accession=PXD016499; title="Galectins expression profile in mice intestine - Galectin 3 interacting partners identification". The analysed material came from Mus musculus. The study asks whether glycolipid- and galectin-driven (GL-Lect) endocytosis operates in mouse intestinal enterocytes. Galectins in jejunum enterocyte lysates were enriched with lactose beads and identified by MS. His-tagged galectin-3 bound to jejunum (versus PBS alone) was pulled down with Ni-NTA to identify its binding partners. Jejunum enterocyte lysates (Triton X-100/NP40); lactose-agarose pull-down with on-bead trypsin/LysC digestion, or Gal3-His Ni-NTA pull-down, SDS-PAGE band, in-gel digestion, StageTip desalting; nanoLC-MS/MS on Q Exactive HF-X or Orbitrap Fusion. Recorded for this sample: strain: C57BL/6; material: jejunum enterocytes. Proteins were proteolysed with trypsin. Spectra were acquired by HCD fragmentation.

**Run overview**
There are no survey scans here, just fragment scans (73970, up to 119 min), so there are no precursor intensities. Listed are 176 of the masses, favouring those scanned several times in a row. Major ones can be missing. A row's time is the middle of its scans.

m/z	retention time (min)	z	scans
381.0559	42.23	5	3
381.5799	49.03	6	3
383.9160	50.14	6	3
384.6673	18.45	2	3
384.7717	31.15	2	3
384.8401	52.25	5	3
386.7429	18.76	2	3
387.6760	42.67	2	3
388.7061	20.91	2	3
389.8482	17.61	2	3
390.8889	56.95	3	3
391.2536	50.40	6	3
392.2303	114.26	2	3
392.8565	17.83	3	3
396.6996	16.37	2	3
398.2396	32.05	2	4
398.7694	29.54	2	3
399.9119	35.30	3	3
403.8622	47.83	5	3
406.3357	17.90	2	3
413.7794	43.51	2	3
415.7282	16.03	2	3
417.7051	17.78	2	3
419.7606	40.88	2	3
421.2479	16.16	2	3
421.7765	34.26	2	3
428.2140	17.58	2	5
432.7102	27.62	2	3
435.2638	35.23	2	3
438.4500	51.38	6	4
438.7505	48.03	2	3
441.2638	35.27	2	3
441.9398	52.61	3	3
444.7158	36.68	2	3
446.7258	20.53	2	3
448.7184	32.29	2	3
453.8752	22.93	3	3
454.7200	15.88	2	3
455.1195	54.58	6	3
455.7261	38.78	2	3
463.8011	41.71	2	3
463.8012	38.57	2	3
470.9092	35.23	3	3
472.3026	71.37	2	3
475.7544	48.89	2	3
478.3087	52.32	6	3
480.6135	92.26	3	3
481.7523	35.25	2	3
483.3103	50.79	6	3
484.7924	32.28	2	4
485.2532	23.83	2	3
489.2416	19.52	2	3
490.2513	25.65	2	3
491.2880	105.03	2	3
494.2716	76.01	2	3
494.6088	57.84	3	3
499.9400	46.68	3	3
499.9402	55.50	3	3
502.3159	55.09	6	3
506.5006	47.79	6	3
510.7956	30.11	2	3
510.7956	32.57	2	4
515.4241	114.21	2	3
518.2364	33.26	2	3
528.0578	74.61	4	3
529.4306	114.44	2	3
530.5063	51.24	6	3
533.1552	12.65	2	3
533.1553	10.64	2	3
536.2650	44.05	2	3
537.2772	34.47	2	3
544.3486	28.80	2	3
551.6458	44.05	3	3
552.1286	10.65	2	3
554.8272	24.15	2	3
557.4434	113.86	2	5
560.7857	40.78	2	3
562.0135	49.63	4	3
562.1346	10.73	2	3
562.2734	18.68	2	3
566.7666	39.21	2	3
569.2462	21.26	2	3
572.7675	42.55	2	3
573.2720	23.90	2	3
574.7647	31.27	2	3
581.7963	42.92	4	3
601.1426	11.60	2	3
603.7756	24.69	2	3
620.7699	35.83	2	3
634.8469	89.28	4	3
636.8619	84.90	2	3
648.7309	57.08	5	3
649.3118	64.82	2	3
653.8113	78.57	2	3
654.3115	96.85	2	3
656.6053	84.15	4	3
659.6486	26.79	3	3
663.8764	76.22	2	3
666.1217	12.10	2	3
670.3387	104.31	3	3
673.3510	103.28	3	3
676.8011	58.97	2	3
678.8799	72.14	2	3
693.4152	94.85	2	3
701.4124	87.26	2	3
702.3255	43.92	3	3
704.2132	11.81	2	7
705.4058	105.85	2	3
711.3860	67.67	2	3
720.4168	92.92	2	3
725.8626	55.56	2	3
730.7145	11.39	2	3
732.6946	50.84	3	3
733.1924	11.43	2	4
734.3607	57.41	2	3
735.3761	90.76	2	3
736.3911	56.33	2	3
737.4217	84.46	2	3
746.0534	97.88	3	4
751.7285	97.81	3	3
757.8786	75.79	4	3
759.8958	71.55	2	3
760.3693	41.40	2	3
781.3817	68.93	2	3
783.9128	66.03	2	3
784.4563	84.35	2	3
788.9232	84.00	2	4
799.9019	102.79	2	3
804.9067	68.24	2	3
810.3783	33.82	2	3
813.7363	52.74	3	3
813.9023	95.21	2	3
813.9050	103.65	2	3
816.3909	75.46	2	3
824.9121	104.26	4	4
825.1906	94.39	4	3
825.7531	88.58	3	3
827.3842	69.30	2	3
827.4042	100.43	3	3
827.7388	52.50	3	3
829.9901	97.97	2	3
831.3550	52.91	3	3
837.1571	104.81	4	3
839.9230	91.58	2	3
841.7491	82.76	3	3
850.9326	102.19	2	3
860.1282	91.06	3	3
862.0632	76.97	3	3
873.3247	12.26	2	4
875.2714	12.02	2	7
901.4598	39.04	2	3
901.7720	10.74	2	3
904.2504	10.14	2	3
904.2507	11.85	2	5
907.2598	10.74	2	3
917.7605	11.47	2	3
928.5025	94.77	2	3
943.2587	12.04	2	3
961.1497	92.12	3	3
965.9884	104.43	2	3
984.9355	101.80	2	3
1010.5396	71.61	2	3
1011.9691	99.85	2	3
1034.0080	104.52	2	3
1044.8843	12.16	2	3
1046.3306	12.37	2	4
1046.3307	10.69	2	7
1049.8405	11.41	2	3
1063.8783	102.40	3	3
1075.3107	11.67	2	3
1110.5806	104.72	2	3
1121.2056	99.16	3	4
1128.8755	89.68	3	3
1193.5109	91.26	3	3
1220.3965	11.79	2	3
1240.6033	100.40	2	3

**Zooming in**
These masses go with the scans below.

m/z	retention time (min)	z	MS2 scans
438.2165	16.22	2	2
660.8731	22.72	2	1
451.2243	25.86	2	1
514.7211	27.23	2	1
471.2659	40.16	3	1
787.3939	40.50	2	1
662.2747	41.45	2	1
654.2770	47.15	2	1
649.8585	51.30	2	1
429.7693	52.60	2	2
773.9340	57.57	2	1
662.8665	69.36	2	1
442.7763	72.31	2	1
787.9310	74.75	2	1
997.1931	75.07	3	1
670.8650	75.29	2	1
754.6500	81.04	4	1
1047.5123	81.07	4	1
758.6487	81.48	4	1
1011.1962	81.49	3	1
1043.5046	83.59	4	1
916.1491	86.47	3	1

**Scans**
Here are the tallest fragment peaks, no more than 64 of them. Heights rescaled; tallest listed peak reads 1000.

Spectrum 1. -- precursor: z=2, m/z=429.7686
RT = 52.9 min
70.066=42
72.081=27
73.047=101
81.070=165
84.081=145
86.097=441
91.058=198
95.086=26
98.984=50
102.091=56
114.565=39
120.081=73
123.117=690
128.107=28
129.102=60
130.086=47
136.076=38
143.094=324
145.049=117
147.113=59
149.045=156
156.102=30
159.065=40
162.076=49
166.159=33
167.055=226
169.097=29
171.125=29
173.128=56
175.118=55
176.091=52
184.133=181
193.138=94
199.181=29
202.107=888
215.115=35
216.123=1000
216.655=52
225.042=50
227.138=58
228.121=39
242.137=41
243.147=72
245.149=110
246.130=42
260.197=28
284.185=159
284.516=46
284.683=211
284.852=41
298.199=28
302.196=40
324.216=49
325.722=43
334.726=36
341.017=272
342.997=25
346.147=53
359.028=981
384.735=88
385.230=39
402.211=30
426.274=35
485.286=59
Peak annotations: y1 147.113 | y2 260.197 | y1-H2O 129.102 | y1-NH3 130.086 | a2 173.128 | Imm-V 72.081 | Imm-K-NH3 84.081 | Imm-L/I 86.097
Assignment: ISGVELLK
Chance of being right: 45%

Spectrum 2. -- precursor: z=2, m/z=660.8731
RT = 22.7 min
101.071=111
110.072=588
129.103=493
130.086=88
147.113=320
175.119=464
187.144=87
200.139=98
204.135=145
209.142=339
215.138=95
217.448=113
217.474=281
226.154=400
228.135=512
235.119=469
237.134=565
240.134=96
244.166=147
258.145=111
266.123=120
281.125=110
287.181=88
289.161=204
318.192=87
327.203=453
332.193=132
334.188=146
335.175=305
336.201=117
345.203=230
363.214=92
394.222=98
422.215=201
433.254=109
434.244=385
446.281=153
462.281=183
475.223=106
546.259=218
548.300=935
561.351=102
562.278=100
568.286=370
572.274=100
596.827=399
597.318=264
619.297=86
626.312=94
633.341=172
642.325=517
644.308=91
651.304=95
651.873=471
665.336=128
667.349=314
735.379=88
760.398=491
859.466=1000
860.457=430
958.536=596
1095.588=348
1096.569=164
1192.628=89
Peak annotations: y1 175.119 | y2 289.161 | y4 475.223 | y5 546.259 | y7 760.398 | y8 859.466 | y9 958.536 | y10 1095.588 | y10 2+ 548.300 | y11 1192.628 | y11 2+ 596.827 | b2 226.154 | b3 363.214 | b4 462.281 | b5 561.351 | y6-NH3 642.325 | b3-H2O 345.203 | parent-H2O 2+ 651.873 | internal TI-CO 187.144 | internal TI 215.138 | internal PH 235.119 | internal HV 237.134 | internal PHV 334.188 | internal HVV 336.201 | internal PHVV 433.254 | Imm-H 110.072
Assignment: KPHVVTIAGENR
Chance of being right: 99%

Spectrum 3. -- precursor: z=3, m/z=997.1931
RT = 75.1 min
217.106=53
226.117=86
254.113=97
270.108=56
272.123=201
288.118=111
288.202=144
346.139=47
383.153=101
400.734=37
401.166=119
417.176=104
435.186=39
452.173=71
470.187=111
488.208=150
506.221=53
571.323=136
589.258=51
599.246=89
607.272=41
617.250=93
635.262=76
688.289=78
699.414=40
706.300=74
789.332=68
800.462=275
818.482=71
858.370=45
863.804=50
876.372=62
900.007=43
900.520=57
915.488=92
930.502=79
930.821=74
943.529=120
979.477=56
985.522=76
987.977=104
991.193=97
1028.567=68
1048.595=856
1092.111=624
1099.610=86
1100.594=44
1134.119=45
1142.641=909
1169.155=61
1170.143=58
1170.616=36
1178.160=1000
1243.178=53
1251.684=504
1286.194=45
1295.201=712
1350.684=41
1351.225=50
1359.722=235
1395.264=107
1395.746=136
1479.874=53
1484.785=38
Peak annotations: y2 288.202 | y5 571.323 | y6 699.414 | y7 800.462 | y7 2+ 400.734 | y8 915.488 | y9 1028.567 | y10 1099.610 | y14 1479.874 | y15 2+ 818.482 | y16 2+ 900.007 | y17 2+ 943.529 | y19 2+ 1048.595 | y20 2+ 1092.111 | y21 2+ 1142.641 | y22 2+ 1178.160 | y23 2+ 1251.684 | y24 2+ 1295.201 | y25 2+ 1359.722 | y26 2+ 1395.264 | y26 3+ 930.502 | b3 272.123 | b4 401.166 | b6 635.262 | b7 706.300 | y21-NH3 2+ 1134.119 | y22-H2O 2+ 1169.155 | y23-NH3 2+ 1243.178 | y24-H2O 2+ 1286.194 | y25-NH3 2+ 1351.225 | b3-H2O 254.113 | b4-H2O 383.153 | b5-H2O 470.187 | b6-H2O 617.250 | b7-H2O 688.289 | b8-H2O 789.332 | b9-H2O 876.372 | a6 607.272 | parent-H2O 3+ 991.193 | internal AES-H2O 270.108 | internal AES 288.118 | internal AESF 435.186
Assignment: EAAESFATSPLSYRPVAIALDTKGPEIR
Chance of being right: 99%

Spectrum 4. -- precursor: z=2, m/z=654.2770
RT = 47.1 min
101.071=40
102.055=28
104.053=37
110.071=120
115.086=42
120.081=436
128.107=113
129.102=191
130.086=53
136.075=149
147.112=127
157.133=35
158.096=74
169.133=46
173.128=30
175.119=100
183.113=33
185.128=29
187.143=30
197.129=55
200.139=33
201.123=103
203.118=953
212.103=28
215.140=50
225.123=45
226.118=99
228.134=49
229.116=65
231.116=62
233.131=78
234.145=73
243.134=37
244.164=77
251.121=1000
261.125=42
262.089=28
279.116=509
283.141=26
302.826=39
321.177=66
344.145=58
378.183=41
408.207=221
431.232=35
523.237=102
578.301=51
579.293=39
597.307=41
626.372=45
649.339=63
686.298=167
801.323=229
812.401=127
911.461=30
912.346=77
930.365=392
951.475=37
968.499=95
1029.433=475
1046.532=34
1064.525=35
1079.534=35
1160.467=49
Peak annotations: y1 147.112 | y2 234.145 | y3 321.177 | y4 408.207 | y5 523.237 | y6 686.298 | y7 801.323 | y8 930.365 | y9 1029.433 | y10 1160.467 | b2 279.116 | b3 378.183 | y1-H2O 129.102 | y1-NH3 130.086 | y8-H2O 912.346 | a2 251.121 | internal VE-CO 201.123 | internal VE 229.116 | internal MV 231.116 | internal VED 344.145 | Imm-E 102.055 | Imm-M 104.053 | Imm-F 120.081 | Imm-Y 136.075
Assignment: FMVEDYDSSSK
Chance of being right: 99%

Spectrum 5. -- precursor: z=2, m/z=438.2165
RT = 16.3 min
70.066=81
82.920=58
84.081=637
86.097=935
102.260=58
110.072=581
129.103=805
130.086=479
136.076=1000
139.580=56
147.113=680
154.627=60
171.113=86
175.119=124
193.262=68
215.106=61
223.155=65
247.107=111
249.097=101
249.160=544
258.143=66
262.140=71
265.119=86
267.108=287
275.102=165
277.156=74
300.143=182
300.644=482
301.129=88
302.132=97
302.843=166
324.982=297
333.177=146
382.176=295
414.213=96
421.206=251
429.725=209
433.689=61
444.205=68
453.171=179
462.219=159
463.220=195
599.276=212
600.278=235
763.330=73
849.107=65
Peak annotations: y1 147.113 | y2 262.140 | y3 333.177 | y4 462.219 | y5 599.276 | y5 2+ 300.143 | b2 277.156 | b3 414.213 | y1-H2O 129.103 | y1-NH3 130.086 | y4-H2O 444.205 | a2 249.160 | internal HE-H2O 249.097 | internal HE 267.108 | internal YH 301.129 | internal HEAD 453.171 | Imm-K-NH3 84.081 | Imm-L/I 86.097 | Imm-H 110.072 | Imm-Y 136.076
Assignment: LYHEADK
Chance of being right: 99%

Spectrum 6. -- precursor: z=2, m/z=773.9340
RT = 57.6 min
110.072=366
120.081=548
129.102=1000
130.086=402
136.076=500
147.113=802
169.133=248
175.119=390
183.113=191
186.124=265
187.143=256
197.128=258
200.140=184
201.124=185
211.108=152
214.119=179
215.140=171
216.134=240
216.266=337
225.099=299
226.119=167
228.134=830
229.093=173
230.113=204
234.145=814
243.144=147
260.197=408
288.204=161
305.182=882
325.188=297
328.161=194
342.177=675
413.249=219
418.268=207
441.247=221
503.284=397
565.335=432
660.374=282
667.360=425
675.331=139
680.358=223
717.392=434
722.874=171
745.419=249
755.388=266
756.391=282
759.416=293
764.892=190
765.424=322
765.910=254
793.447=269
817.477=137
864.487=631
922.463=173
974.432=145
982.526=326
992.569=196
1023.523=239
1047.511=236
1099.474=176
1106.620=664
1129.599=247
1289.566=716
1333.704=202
Peak annotations: y1 147.113 | y2 234.145 | y3 305.182 | y4 418.268 | y5 565.335 | y6 680.358 | y7 793.447 | y8 864.487 | y9 992.569 | y10 1106.620 | y12 2+ 660.374 | y13 2+ 717.392 | b2 228.134 | b3 342.177 | b4 441.247 | b9 982.526 | b10 1129.599 | y1-H2O 129.102 | y1-NH3 130.086 | y2-H2O 216.134 | b2-NH3 211.108 | a2 200.140 | a4 413.249 | parent-NH3 2+ 765.424 | internal NV-CO 186.124 | internal NV 214.119 | internal NN 229.093 | internal NK 243.144 | internal NNV 328.161 | Imm-F 120.081
Assignment: INNVNKALDFIASK
Chance of being right: 99%

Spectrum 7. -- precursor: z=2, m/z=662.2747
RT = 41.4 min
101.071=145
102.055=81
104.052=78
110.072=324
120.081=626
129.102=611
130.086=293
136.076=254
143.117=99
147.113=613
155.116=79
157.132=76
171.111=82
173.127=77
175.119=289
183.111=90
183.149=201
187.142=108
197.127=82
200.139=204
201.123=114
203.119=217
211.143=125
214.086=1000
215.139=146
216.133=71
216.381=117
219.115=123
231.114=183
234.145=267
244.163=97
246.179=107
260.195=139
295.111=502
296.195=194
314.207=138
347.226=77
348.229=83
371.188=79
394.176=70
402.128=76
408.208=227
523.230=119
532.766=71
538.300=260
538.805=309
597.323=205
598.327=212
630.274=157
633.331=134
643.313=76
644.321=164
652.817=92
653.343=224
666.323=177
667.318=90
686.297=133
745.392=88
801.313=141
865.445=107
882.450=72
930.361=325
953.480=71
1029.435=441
Against scan 4, the neutral mass is about 16.00 Da heavier. Shared peaks include that scan's y1, y2, y4, y6, y8 and y9. Shifted by that mass: that scan's b2 to 295.111, b3 to 394.176.
Peak annotations: y1 147.113 | y2 234.145 | y4 408.208 | y6 686.297 | y8 930.361 | y9 1029.435 | b2 295.111 | b3 394.176 | b6 801.313 | y1-H2O 129.102 | y1-NH3 130.086 | y2-H2O 216.133 | b2-CH4SO 231.114 | parent-CH4SO 2+ 630.274 | Imm-E 102.055 | Imm-M 104.052 | Imm-F 120.081 | Imm-Y 136.076
Assignment: FM[+15.9949]VEDYDSSSK
Chance of being right: 99%

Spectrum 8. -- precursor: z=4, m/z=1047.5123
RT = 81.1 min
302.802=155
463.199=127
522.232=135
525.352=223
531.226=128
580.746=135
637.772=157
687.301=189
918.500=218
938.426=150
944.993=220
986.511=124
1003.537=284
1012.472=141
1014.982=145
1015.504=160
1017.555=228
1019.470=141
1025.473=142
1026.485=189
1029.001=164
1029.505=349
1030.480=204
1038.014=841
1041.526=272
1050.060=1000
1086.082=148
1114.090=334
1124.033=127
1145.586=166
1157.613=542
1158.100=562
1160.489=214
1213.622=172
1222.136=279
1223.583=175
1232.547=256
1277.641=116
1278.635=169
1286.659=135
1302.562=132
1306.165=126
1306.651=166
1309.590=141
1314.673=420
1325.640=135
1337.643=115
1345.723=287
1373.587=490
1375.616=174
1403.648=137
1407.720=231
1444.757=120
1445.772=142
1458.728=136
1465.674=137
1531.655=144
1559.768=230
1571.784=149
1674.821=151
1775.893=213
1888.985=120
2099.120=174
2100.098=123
Peak annotations: y4 525.352 | y7 918.500 | y8 1017.555 | y11 1345.723 | y14 1674.821 | y15 1775.893 | y16 1888.985 | y16 2+ 944.993 | y18 2099.120 | y18 2+ 1050.060 | y20 2+ 1114.090 | y21 2+ 1157.613 | y22 2+ 1222.136 | y24 2+ 1314.673 | y25 2+ 1407.720 | b11 1302.562 | b12 1373.587 | b12 2+ 687.301 | y22-NH3 2+ 1213.622 | y23-NH3 2+ 1277.641 | y24-NH3 2+ 1306.165 | b12-CH4SO 1309.590
Assignment: VNPSQTHNNM[+15.9949]YAWGQESGAPILTDDVSLQVFMDHLKK
Chance of being right: 90%

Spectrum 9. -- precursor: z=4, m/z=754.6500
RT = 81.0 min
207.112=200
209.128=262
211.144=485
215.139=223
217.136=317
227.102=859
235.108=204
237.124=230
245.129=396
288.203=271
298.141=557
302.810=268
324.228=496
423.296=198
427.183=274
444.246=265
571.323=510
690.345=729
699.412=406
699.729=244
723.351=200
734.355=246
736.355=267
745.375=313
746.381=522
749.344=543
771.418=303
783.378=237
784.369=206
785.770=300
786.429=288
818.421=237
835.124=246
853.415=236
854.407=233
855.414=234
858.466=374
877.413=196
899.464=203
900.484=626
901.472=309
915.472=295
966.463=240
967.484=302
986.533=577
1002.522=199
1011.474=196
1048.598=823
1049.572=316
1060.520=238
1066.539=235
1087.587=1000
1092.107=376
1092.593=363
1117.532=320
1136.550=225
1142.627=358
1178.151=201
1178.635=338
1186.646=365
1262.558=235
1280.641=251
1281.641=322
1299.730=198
Peak annotations: y2 288.203 | y3 2+ 209.128 | y5 571.323 | y6 699.412 | y8 915.472 | y19 2+ 1048.598 | y20 2+ 1092.107 | y21 2+ 1142.627 | y22 2+ 1178.151 | y22 3+ 785.770 | b2 227.102 | b3 298.141 | b4 427.183
Assignment: [+26.0157]-EAAESFATSPLSYRPVAIALDTKGPEIR
Chance of being right: 40%

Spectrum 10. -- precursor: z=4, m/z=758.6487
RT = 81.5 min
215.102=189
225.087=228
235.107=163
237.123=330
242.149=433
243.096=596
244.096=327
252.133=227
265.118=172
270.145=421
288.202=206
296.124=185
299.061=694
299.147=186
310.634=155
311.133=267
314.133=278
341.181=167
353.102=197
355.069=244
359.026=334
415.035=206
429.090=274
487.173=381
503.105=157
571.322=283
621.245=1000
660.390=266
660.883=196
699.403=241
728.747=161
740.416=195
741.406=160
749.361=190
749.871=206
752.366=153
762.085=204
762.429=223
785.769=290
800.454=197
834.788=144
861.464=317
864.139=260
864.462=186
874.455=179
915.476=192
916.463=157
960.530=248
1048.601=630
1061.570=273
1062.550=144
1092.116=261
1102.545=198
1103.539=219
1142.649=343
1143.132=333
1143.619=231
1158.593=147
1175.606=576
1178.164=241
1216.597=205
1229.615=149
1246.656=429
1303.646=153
Peak annotations: y2 288.202 | y5 571.322 | y6 699.403 | y7 800.454 | y8 915.476 | y14 2+ 740.416 | y19 2+ 1048.601 | y20 2+ 1092.116 | y21 2+ 1142.649 | y21 3+ 762.085 | y22 2+ 1178.164 | y22 3+ 785.769 | y23 3+ 834.788 | b2 243.096 | b3 314.133 | b2-H2O 225.087 | b3-H2O 296.124 | b22-NH3 2+ 1158.593 | a2 215.102
Assignment: [+42.0106]-EAAESFATSPLSYRPVAIALDTKGPEIR
Chance of being right: 35%

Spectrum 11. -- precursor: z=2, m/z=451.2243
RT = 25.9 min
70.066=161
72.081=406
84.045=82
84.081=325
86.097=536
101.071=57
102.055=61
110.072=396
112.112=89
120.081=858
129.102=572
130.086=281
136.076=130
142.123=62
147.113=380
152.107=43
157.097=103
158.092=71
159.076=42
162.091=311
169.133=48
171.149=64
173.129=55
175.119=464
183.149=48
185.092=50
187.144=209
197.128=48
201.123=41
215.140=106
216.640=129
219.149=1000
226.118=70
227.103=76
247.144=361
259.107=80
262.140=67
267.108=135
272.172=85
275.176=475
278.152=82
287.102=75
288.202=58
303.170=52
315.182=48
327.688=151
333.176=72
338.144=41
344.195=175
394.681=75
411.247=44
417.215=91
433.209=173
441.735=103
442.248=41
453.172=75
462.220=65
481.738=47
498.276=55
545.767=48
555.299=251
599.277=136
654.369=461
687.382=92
Against scan 5, this peptide measures about 26.02 Da heavier. Shared peaks include scan 5's y1, y2, y3, y4 and y5. Moved by the same mass: that scan's b2 to 303.170.
Peak annotations: y1 147.113 | y2 262.140 | y3 333.176 | y4 462.220 | y5 599.277 | b2 303.170 | y1-H2O 129.102 | y1-NH3 130.086 | a1 112.112 | a2 275.176 | internal HEA 338.144 | internal HEAD 453.172 | Imm-E-H2O 84.045 | Imm-K-NH3 84.081 | Imm-L/I 86.097 | Imm-E 102.055 | Imm-H 110.072 | Imm-Y 136.076
Assignment: [+26.0157]-LYHEADK
Chance of being right: 70%

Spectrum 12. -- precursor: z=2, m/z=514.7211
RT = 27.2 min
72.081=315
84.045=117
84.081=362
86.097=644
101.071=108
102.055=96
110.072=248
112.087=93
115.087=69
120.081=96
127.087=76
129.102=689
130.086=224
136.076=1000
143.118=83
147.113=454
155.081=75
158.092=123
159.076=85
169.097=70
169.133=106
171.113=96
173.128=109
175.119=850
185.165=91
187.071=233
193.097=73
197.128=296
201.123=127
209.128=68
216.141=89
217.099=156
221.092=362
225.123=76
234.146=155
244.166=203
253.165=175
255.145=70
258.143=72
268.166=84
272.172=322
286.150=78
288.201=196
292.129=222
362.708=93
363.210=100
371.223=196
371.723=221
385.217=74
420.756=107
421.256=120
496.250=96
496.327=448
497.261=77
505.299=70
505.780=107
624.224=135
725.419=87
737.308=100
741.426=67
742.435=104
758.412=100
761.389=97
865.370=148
Peak annotations: y1 147.113 | y2 234.146 | y5 624.224 | y6 737.308 | y8 865.370 | b2 221.092 | b3 292.129 | y1-H2O 129.102 | y1-NH3 130.086 | a2 193.097 | Imm-K-NH3 84.081 | Imm-L/I 86.097 | Imm-Y 136.076
Assignment: YGALC[+57.0215]DDSK
Chance of being right: 99%

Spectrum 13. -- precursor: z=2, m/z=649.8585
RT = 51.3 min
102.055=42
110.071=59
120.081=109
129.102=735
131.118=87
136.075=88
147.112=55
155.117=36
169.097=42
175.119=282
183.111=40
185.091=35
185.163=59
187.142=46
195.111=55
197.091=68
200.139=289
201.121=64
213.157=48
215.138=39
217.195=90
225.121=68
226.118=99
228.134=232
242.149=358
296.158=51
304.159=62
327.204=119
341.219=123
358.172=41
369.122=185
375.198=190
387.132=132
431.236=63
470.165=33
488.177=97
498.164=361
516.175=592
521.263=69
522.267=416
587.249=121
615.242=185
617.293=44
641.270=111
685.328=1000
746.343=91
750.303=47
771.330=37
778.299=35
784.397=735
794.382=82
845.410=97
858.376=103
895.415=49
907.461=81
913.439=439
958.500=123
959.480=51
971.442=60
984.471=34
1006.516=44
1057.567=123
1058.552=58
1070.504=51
Peak annotations: y1 147.112 | y3 431.236 | y5 617.293 | y6 746.343 | y7 845.410 | y8 958.500 | y9 1057.567 | b2 242.149 | b3 341.219 | y1-H2O 129.102 | b2-NH3 225.121 | Imm-E 102.055 | Imm-H 110.071 | Imm-F 120.081
Assignment: IQVLVEADHFK
Chance of being right: 90%

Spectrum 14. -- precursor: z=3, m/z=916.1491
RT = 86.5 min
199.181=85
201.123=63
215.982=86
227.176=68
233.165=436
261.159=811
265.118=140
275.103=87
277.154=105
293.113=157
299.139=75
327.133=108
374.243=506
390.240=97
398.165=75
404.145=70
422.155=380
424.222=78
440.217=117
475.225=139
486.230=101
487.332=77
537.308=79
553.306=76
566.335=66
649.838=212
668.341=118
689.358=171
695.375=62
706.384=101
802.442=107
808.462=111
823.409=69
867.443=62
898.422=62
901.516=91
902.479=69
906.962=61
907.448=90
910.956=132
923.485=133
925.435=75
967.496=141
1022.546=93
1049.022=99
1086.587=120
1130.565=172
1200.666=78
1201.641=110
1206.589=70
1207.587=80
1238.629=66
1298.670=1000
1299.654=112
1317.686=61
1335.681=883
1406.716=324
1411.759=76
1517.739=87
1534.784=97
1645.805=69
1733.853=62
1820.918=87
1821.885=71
Peak annotations: y4 566.335 | y5 695.375 | y6 808.462 | y7 923.485 | y8 1022.546 | y10 1238.629 | y11 1335.681 | y11 2+ 668.341 | y12 1406.716 | y13 1534.784 | y15 1733.853 | y15 2+ 867.443 | y16 1820.918 | y16 2+ 910.956 | y17 2+ 967.496 | y18 2+ 1049.022 | y19 2+ 1130.565 | b2 261.159 | b3 374.243 | b4 487.332 | b12 1411.759 | y11-H2O 1317.686 | y13-NH3 1517.739 | y14-NH3 1645.805 | y14-NH3 2+ 823.409 | a2 233.165 | internal LI-CO 199.181 | internal IS 201.123 | internal LI 227.176 | internal IY 277.154 | internal YY-CO 299.139 | internal YY 327.133 | internal LIY 390.240 | internal IYY 440.217 | internal FLIY 537.308 | internal LIYY 553.306
Assignment: LFLIYYISAQQAPSEVDLEQYKK
Chance of being right: 99%

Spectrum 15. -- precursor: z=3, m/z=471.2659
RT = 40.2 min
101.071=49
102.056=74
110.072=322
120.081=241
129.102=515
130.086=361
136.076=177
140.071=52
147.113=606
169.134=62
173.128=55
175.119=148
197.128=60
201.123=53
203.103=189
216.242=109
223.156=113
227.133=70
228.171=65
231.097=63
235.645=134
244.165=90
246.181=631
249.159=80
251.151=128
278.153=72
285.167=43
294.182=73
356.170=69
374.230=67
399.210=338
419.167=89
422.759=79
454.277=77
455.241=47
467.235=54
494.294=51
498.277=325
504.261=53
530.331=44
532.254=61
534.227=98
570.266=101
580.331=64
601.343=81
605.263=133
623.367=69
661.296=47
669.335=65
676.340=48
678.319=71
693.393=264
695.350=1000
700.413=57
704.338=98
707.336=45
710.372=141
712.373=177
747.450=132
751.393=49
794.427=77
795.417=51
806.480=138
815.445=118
Peak annotations: y1 147.113 | y2 246.181 | y4 454.277 | y5 601.343 | y6 700.413 | y7 815.445 | b2 285.167 | b3 399.210 | b4 498.277 | b6 712.373 | y1-H2O 129.102 | y1-NH3 130.086 | y2-H2O 228.171 | b6-NH3 695.350 | internal FHA 356.170 | internal VFHA 455.241 | Imm-Q 101.071 | Imm-H 110.072 | Imm-F 120.081
Assignment: RQNVVDVFHAVK
Chance of being right: 99%
Probable second peptide in the scan: RFDDAVVQSDMK, charge 3, m/z 470.89; its peaks: y2 278.153 | b4 534.227 | b5 605.263 | b6 704.338 | y6 707.336

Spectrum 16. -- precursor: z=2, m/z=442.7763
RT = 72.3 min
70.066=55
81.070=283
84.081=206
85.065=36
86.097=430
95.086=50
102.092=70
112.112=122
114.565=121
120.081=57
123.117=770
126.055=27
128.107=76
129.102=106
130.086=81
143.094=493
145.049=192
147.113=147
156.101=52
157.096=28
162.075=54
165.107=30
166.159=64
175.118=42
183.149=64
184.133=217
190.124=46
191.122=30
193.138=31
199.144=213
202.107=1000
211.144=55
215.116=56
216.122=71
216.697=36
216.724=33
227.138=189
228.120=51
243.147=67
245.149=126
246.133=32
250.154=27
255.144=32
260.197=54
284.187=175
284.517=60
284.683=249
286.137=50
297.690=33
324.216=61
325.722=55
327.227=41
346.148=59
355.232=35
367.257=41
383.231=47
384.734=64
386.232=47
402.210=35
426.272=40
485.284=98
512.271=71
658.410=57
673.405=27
Peak annotations: y1 147.113 | y2 260.197 | y6 658.410 | b2 227.138 | b4 383.231 | b5 512.271 | y1-H2O 129.102 | y1-NH3 130.086 | a1 112.112 | a2 199.144 | a4 355.232 | Imm-K-NH3 84.081 | Imm-L/I 86.097
Assignment: [+26.0157]-ISGVELLK
Chance of being right: 65%

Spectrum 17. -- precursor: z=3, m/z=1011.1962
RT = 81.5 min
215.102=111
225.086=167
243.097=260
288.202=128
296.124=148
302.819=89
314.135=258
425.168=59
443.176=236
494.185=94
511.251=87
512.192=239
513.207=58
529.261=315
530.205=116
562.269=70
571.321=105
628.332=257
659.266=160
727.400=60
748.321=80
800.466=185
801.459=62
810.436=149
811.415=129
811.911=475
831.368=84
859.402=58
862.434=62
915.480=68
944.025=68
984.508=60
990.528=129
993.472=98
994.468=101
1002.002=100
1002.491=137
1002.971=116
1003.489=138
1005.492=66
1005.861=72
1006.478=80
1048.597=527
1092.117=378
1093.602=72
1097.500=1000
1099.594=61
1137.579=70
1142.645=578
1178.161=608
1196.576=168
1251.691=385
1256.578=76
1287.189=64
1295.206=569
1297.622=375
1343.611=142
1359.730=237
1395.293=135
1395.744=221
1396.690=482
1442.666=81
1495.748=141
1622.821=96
Compared with scan 3, the neutral mass is about 42.01 Da heavier. The peaks in common include scan 3's y10, y19 2+, y20 2+, y21 2+, y22 2+, y23 2+, y24 2+ and y25 2+. Moved by the same mass: scan 3's b3 to 314.135, b4 to 443.176, b7 to 748.321.
Peak annotations: y2 288.202 | y5 571.321 | y7 800.466 | y8 915.480 | y10 1099.594 | y19 2+ 1048.597 | y20 2+ 1092.117 | y21 2+ 1142.645 | y22 2+ 1178.161 | y23 2+ 1251.691 | y24 2+ 1295.206 | y25 2+ 1359.730 | b2 243.097 | b3 314.135 | b4 443.176 | b5 530.205 | b7 748.321 | b19 2+ 1002.491 | b2-H2O 225.086 | b3-H2O 296.124 | b4-H2O 425.168 | b5-H2O 512.192 | b6-H2O 659.266 | b8-H2O 831.368 | a2 215.102
Assignment: [+42.0106]-EAAESFATSPLSYRPVAIALDTKGPEIR
Chance of being right: 65%

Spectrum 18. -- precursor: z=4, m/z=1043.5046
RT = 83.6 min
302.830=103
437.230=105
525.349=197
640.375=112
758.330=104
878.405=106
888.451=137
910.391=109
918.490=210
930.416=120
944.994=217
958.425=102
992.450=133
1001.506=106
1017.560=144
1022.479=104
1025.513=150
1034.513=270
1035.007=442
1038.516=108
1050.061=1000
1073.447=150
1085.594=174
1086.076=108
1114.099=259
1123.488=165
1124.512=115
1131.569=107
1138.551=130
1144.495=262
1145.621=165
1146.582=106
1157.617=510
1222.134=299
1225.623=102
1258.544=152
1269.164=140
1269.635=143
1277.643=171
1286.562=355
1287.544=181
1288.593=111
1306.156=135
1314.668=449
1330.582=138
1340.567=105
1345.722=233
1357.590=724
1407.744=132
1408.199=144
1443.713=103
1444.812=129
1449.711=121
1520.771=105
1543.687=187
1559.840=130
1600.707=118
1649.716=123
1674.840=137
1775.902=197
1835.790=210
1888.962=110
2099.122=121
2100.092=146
Relative to scan 8, the neutral mass is about 16.03 Da lighter. The peaks in common include scan 8's y16, y16 2+, y18, y18 2+, y20 2+, y21 2+, y22 2+ and y24 2+.
Peak annotations: y4 525.349 | y5 640.375 | y7 918.490 | y8 1017.560 | y9 1145.621 | y11 1345.722 | y12 1444.812 | y13 1559.840 | y14 1674.840 | y15 1775.902 | y15 2+ 888.451 | y16 1888.962 | y16 2+ 944.994 | y18 2099.122 | y18 2+ 1050.061 | y19 2+ 1085.594 | y20 2+ 1114.099 | y21 2+ 1157.617 | y22 2+ 1222.134 | y24 2+ 1314.668 | b8 878.405 | b9 992.450 | b10 1123.488 | b11 1286.562 | b12 1357.590 | b13 1543.687 | b14 1600.707 | y23-NH3 2+ 1277.643 | y24-NH3 2+ 1306.156 | b12-NH3 1340.567
Assignment: VNPSQTHNNMYAWGQESGAPILTDDVSLQVFMDHLKK
Chance of being right: 99%

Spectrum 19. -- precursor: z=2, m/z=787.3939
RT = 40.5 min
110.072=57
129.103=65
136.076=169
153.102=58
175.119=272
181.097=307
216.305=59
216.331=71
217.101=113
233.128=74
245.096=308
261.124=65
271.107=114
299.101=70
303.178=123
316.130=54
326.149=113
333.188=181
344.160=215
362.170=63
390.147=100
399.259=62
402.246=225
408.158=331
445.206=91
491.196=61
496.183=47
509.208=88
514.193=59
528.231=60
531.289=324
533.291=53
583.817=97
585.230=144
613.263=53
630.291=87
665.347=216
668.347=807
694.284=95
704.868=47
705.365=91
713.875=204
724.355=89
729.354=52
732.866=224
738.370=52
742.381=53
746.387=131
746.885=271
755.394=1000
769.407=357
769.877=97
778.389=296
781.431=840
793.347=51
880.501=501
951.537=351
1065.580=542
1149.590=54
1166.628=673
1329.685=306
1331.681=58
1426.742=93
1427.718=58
Peak annotations: y1 175.119 | y2 303.178 | y3 402.246 | y4 531.289 | y5 668.347 | y6 781.431 | y7 880.501 | y8 951.537 | y9 1065.580 | y9 2+ 533.291 | y10 1166.628 | y10 2+ 583.817 | y11 1329.685 | y11 2+ 665.347 | y12 1426.742 | y12 2+ 713.875 | b2 245.096 | b3 408.158 | b4 509.208 | b6 694.284 | b7 793.347 | y10-NH3 1149.590 | y12-H2O 2+ 704.868 | y12-NH3 2+ 705.365 | b2-CH4SO 181.097 | b3-CH4SO 344.160 | b3-H2O 390.147 | b4-CH4SO 445.206 | b4-H2O 491.196 | b6-CH4SO 630.291 | b7-CH4SO 729.354 | a2 217.101 | parent-CH4SO 2+ 755.394 | parent-H2O 2+ 778.389 | internal PY-CO 233.128 | internal PY 261.124 | internal PYT 362.170 | Imm-H 110.072 | Imm-Y 136.076
Assignment: M[+15.9949]PYTNAVIHEVQR
Chance of being right: 99%

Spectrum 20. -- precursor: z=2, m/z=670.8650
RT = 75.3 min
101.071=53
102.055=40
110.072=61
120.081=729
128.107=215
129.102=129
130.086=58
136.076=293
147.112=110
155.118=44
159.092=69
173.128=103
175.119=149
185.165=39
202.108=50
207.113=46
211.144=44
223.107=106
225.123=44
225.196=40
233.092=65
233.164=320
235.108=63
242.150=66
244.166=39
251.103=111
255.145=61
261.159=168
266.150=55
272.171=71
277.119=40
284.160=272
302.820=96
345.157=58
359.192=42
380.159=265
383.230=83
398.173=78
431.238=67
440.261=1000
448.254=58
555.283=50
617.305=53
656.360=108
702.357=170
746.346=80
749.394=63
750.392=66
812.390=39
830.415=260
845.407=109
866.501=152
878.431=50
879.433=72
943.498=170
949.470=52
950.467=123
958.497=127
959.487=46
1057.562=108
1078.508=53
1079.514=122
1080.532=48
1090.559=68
Relative to scan 13, the neutral mass is about 42.01 Da heavier. Recurring here: scan 13's y1, y3, y5, y6, y7, y8 and y9. Moved by the same mass: that scan's b2 to 284.160, b3 to 383.230.
Peak annotations: y1 147.112 | y3 431.238 | y5 617.305 | y6 746.346 | y7 845.407 | y8 958.497 | y9 1057.562 | b2 284.160 | b3 383.230 | y1-H2O 129.102 | y1-NH3 130.086 | b2-H2O 266.150 | a1 128.107 | Imm-Q 101.071 | Imm-E 102.055 | Imm-H 110.072 | Imm-F 120.081
Assignment: [+42.0106]-IQVLVEADHFK
Chance of being right: 85%

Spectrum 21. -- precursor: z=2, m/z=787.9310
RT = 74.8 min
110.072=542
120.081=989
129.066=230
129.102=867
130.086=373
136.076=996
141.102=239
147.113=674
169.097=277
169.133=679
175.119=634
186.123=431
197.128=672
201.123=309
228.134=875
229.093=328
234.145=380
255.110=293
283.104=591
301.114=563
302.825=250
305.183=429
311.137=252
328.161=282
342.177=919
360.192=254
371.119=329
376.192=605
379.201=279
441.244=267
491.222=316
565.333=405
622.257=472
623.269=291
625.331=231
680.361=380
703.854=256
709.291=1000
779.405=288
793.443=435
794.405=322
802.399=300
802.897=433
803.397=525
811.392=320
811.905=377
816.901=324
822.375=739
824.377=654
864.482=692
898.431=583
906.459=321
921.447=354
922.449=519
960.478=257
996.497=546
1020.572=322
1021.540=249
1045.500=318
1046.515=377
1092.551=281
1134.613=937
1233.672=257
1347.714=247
Compared with scan 6, this peptide measures about 27.99 Da heavier. Shared peaks include scan 6's b4, y1, y2, y3, y5, y6, y7 and y8. Moved by the same mass: that scan's y9 to 1020.572, y10 to 1134.613.
Peak annotations: y1 147.113 | y2 234.145 | y3 305.183 | y5 565.333 | y6 680.361 | y7 793.443 | y8 864.482 | y9 1020.572 | y10 1134.613 | y11 1233.672 | y12 1347.714 | b2 228.134 | b3 342.177 | b4 441.244 | y1-H2O 129.102 | y1-NH3 130.086 | internal NNV 328.161 | Imm-F 120.081
Assignment: INNVNK[+27.9949]ALDFIASK
Chance of being right: 90%

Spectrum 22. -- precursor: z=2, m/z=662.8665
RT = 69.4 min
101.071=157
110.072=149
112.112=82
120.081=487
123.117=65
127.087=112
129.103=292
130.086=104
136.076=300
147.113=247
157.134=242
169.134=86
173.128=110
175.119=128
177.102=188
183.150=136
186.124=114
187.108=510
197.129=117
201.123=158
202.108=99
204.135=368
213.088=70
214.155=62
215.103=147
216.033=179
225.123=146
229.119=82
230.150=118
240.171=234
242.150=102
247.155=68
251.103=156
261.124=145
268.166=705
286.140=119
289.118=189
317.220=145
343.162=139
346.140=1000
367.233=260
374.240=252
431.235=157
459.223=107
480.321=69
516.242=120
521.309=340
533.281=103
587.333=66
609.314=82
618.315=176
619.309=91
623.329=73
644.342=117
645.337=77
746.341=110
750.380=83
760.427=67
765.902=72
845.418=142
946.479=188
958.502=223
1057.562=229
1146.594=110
Compared with scan 13, the neutral mass is about 26.02 Da heavier. Recurring here: scan 13's y1, y3, y6, y7, y8 and y9. Shifted by that mass: that scan's b2 to 268.166, b3 to 367.233.
Peak annotations: y1 147.113 | y3 431.235 | y6 746.341 | y7 845.418 | y8 958.502 | y9 1057.562 | b2 268.166 | b3 367.233 | b4 480.321 | y1-H2O 129.103 | y1-NH3 130.086 | a1 112.112 | a2 240.171 | Imm-Q 101.071 | Imm-H 110.072 | Imm-F 120.081
Assignment: [+26.0157]-IQVLVEADHFK
Chance of being right: 85%

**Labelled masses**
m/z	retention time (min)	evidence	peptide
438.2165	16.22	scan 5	LYHEADK
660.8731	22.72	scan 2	KPHVVTIAGENR
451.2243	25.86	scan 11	[+26.0157]-LYHEADK (uncertain)
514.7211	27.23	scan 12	YGALC[+57.0215]DDSK
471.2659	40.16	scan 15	RQNVVDVFHAVK
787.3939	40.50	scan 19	M[+15.9949]PYTNAVIHEVQR
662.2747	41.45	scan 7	FM[+15.9949]VEDYDSSSK
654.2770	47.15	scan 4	FMVEDYDSSSK
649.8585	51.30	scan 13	IQVLVEADHFK
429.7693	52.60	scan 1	ISGVELLK (only a guess)
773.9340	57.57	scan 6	INNVNKALDFIASK
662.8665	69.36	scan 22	[+26.0157]-IQVLVEADHFK
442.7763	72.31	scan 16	[+26.0157]-ISGVELLK (uncertain)
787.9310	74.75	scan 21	INNVNK[+27.9949]ALDFIASK
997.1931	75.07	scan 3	EAAESFATSPLSYRPVAIALDTKGPEIR
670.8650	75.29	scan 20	[+42.0106]-IQVLVEADHFK
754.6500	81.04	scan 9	[+26.0157]-EAAESFATSPLSYRPVAIALDTKGPEIR (only a guess)
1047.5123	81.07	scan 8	VNPSQTHNNM[+15.9949]YAWGQESGAPILTDDVSLQVFMDHLKK
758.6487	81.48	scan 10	[+42.0106]-EAAESFATSPLSYRPVAIALDTKGPEIR (only a guess)
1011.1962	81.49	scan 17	[+42.0106]-EAAESFATSPLSYRPVAIALDTKGPEIR (uncertain)
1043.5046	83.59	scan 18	VNPSQTHNNMYAWGQESGAPILTDDVSLQVFMDHLKK
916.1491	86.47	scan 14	LFLIYYISAQQAPSEVDLEQYKK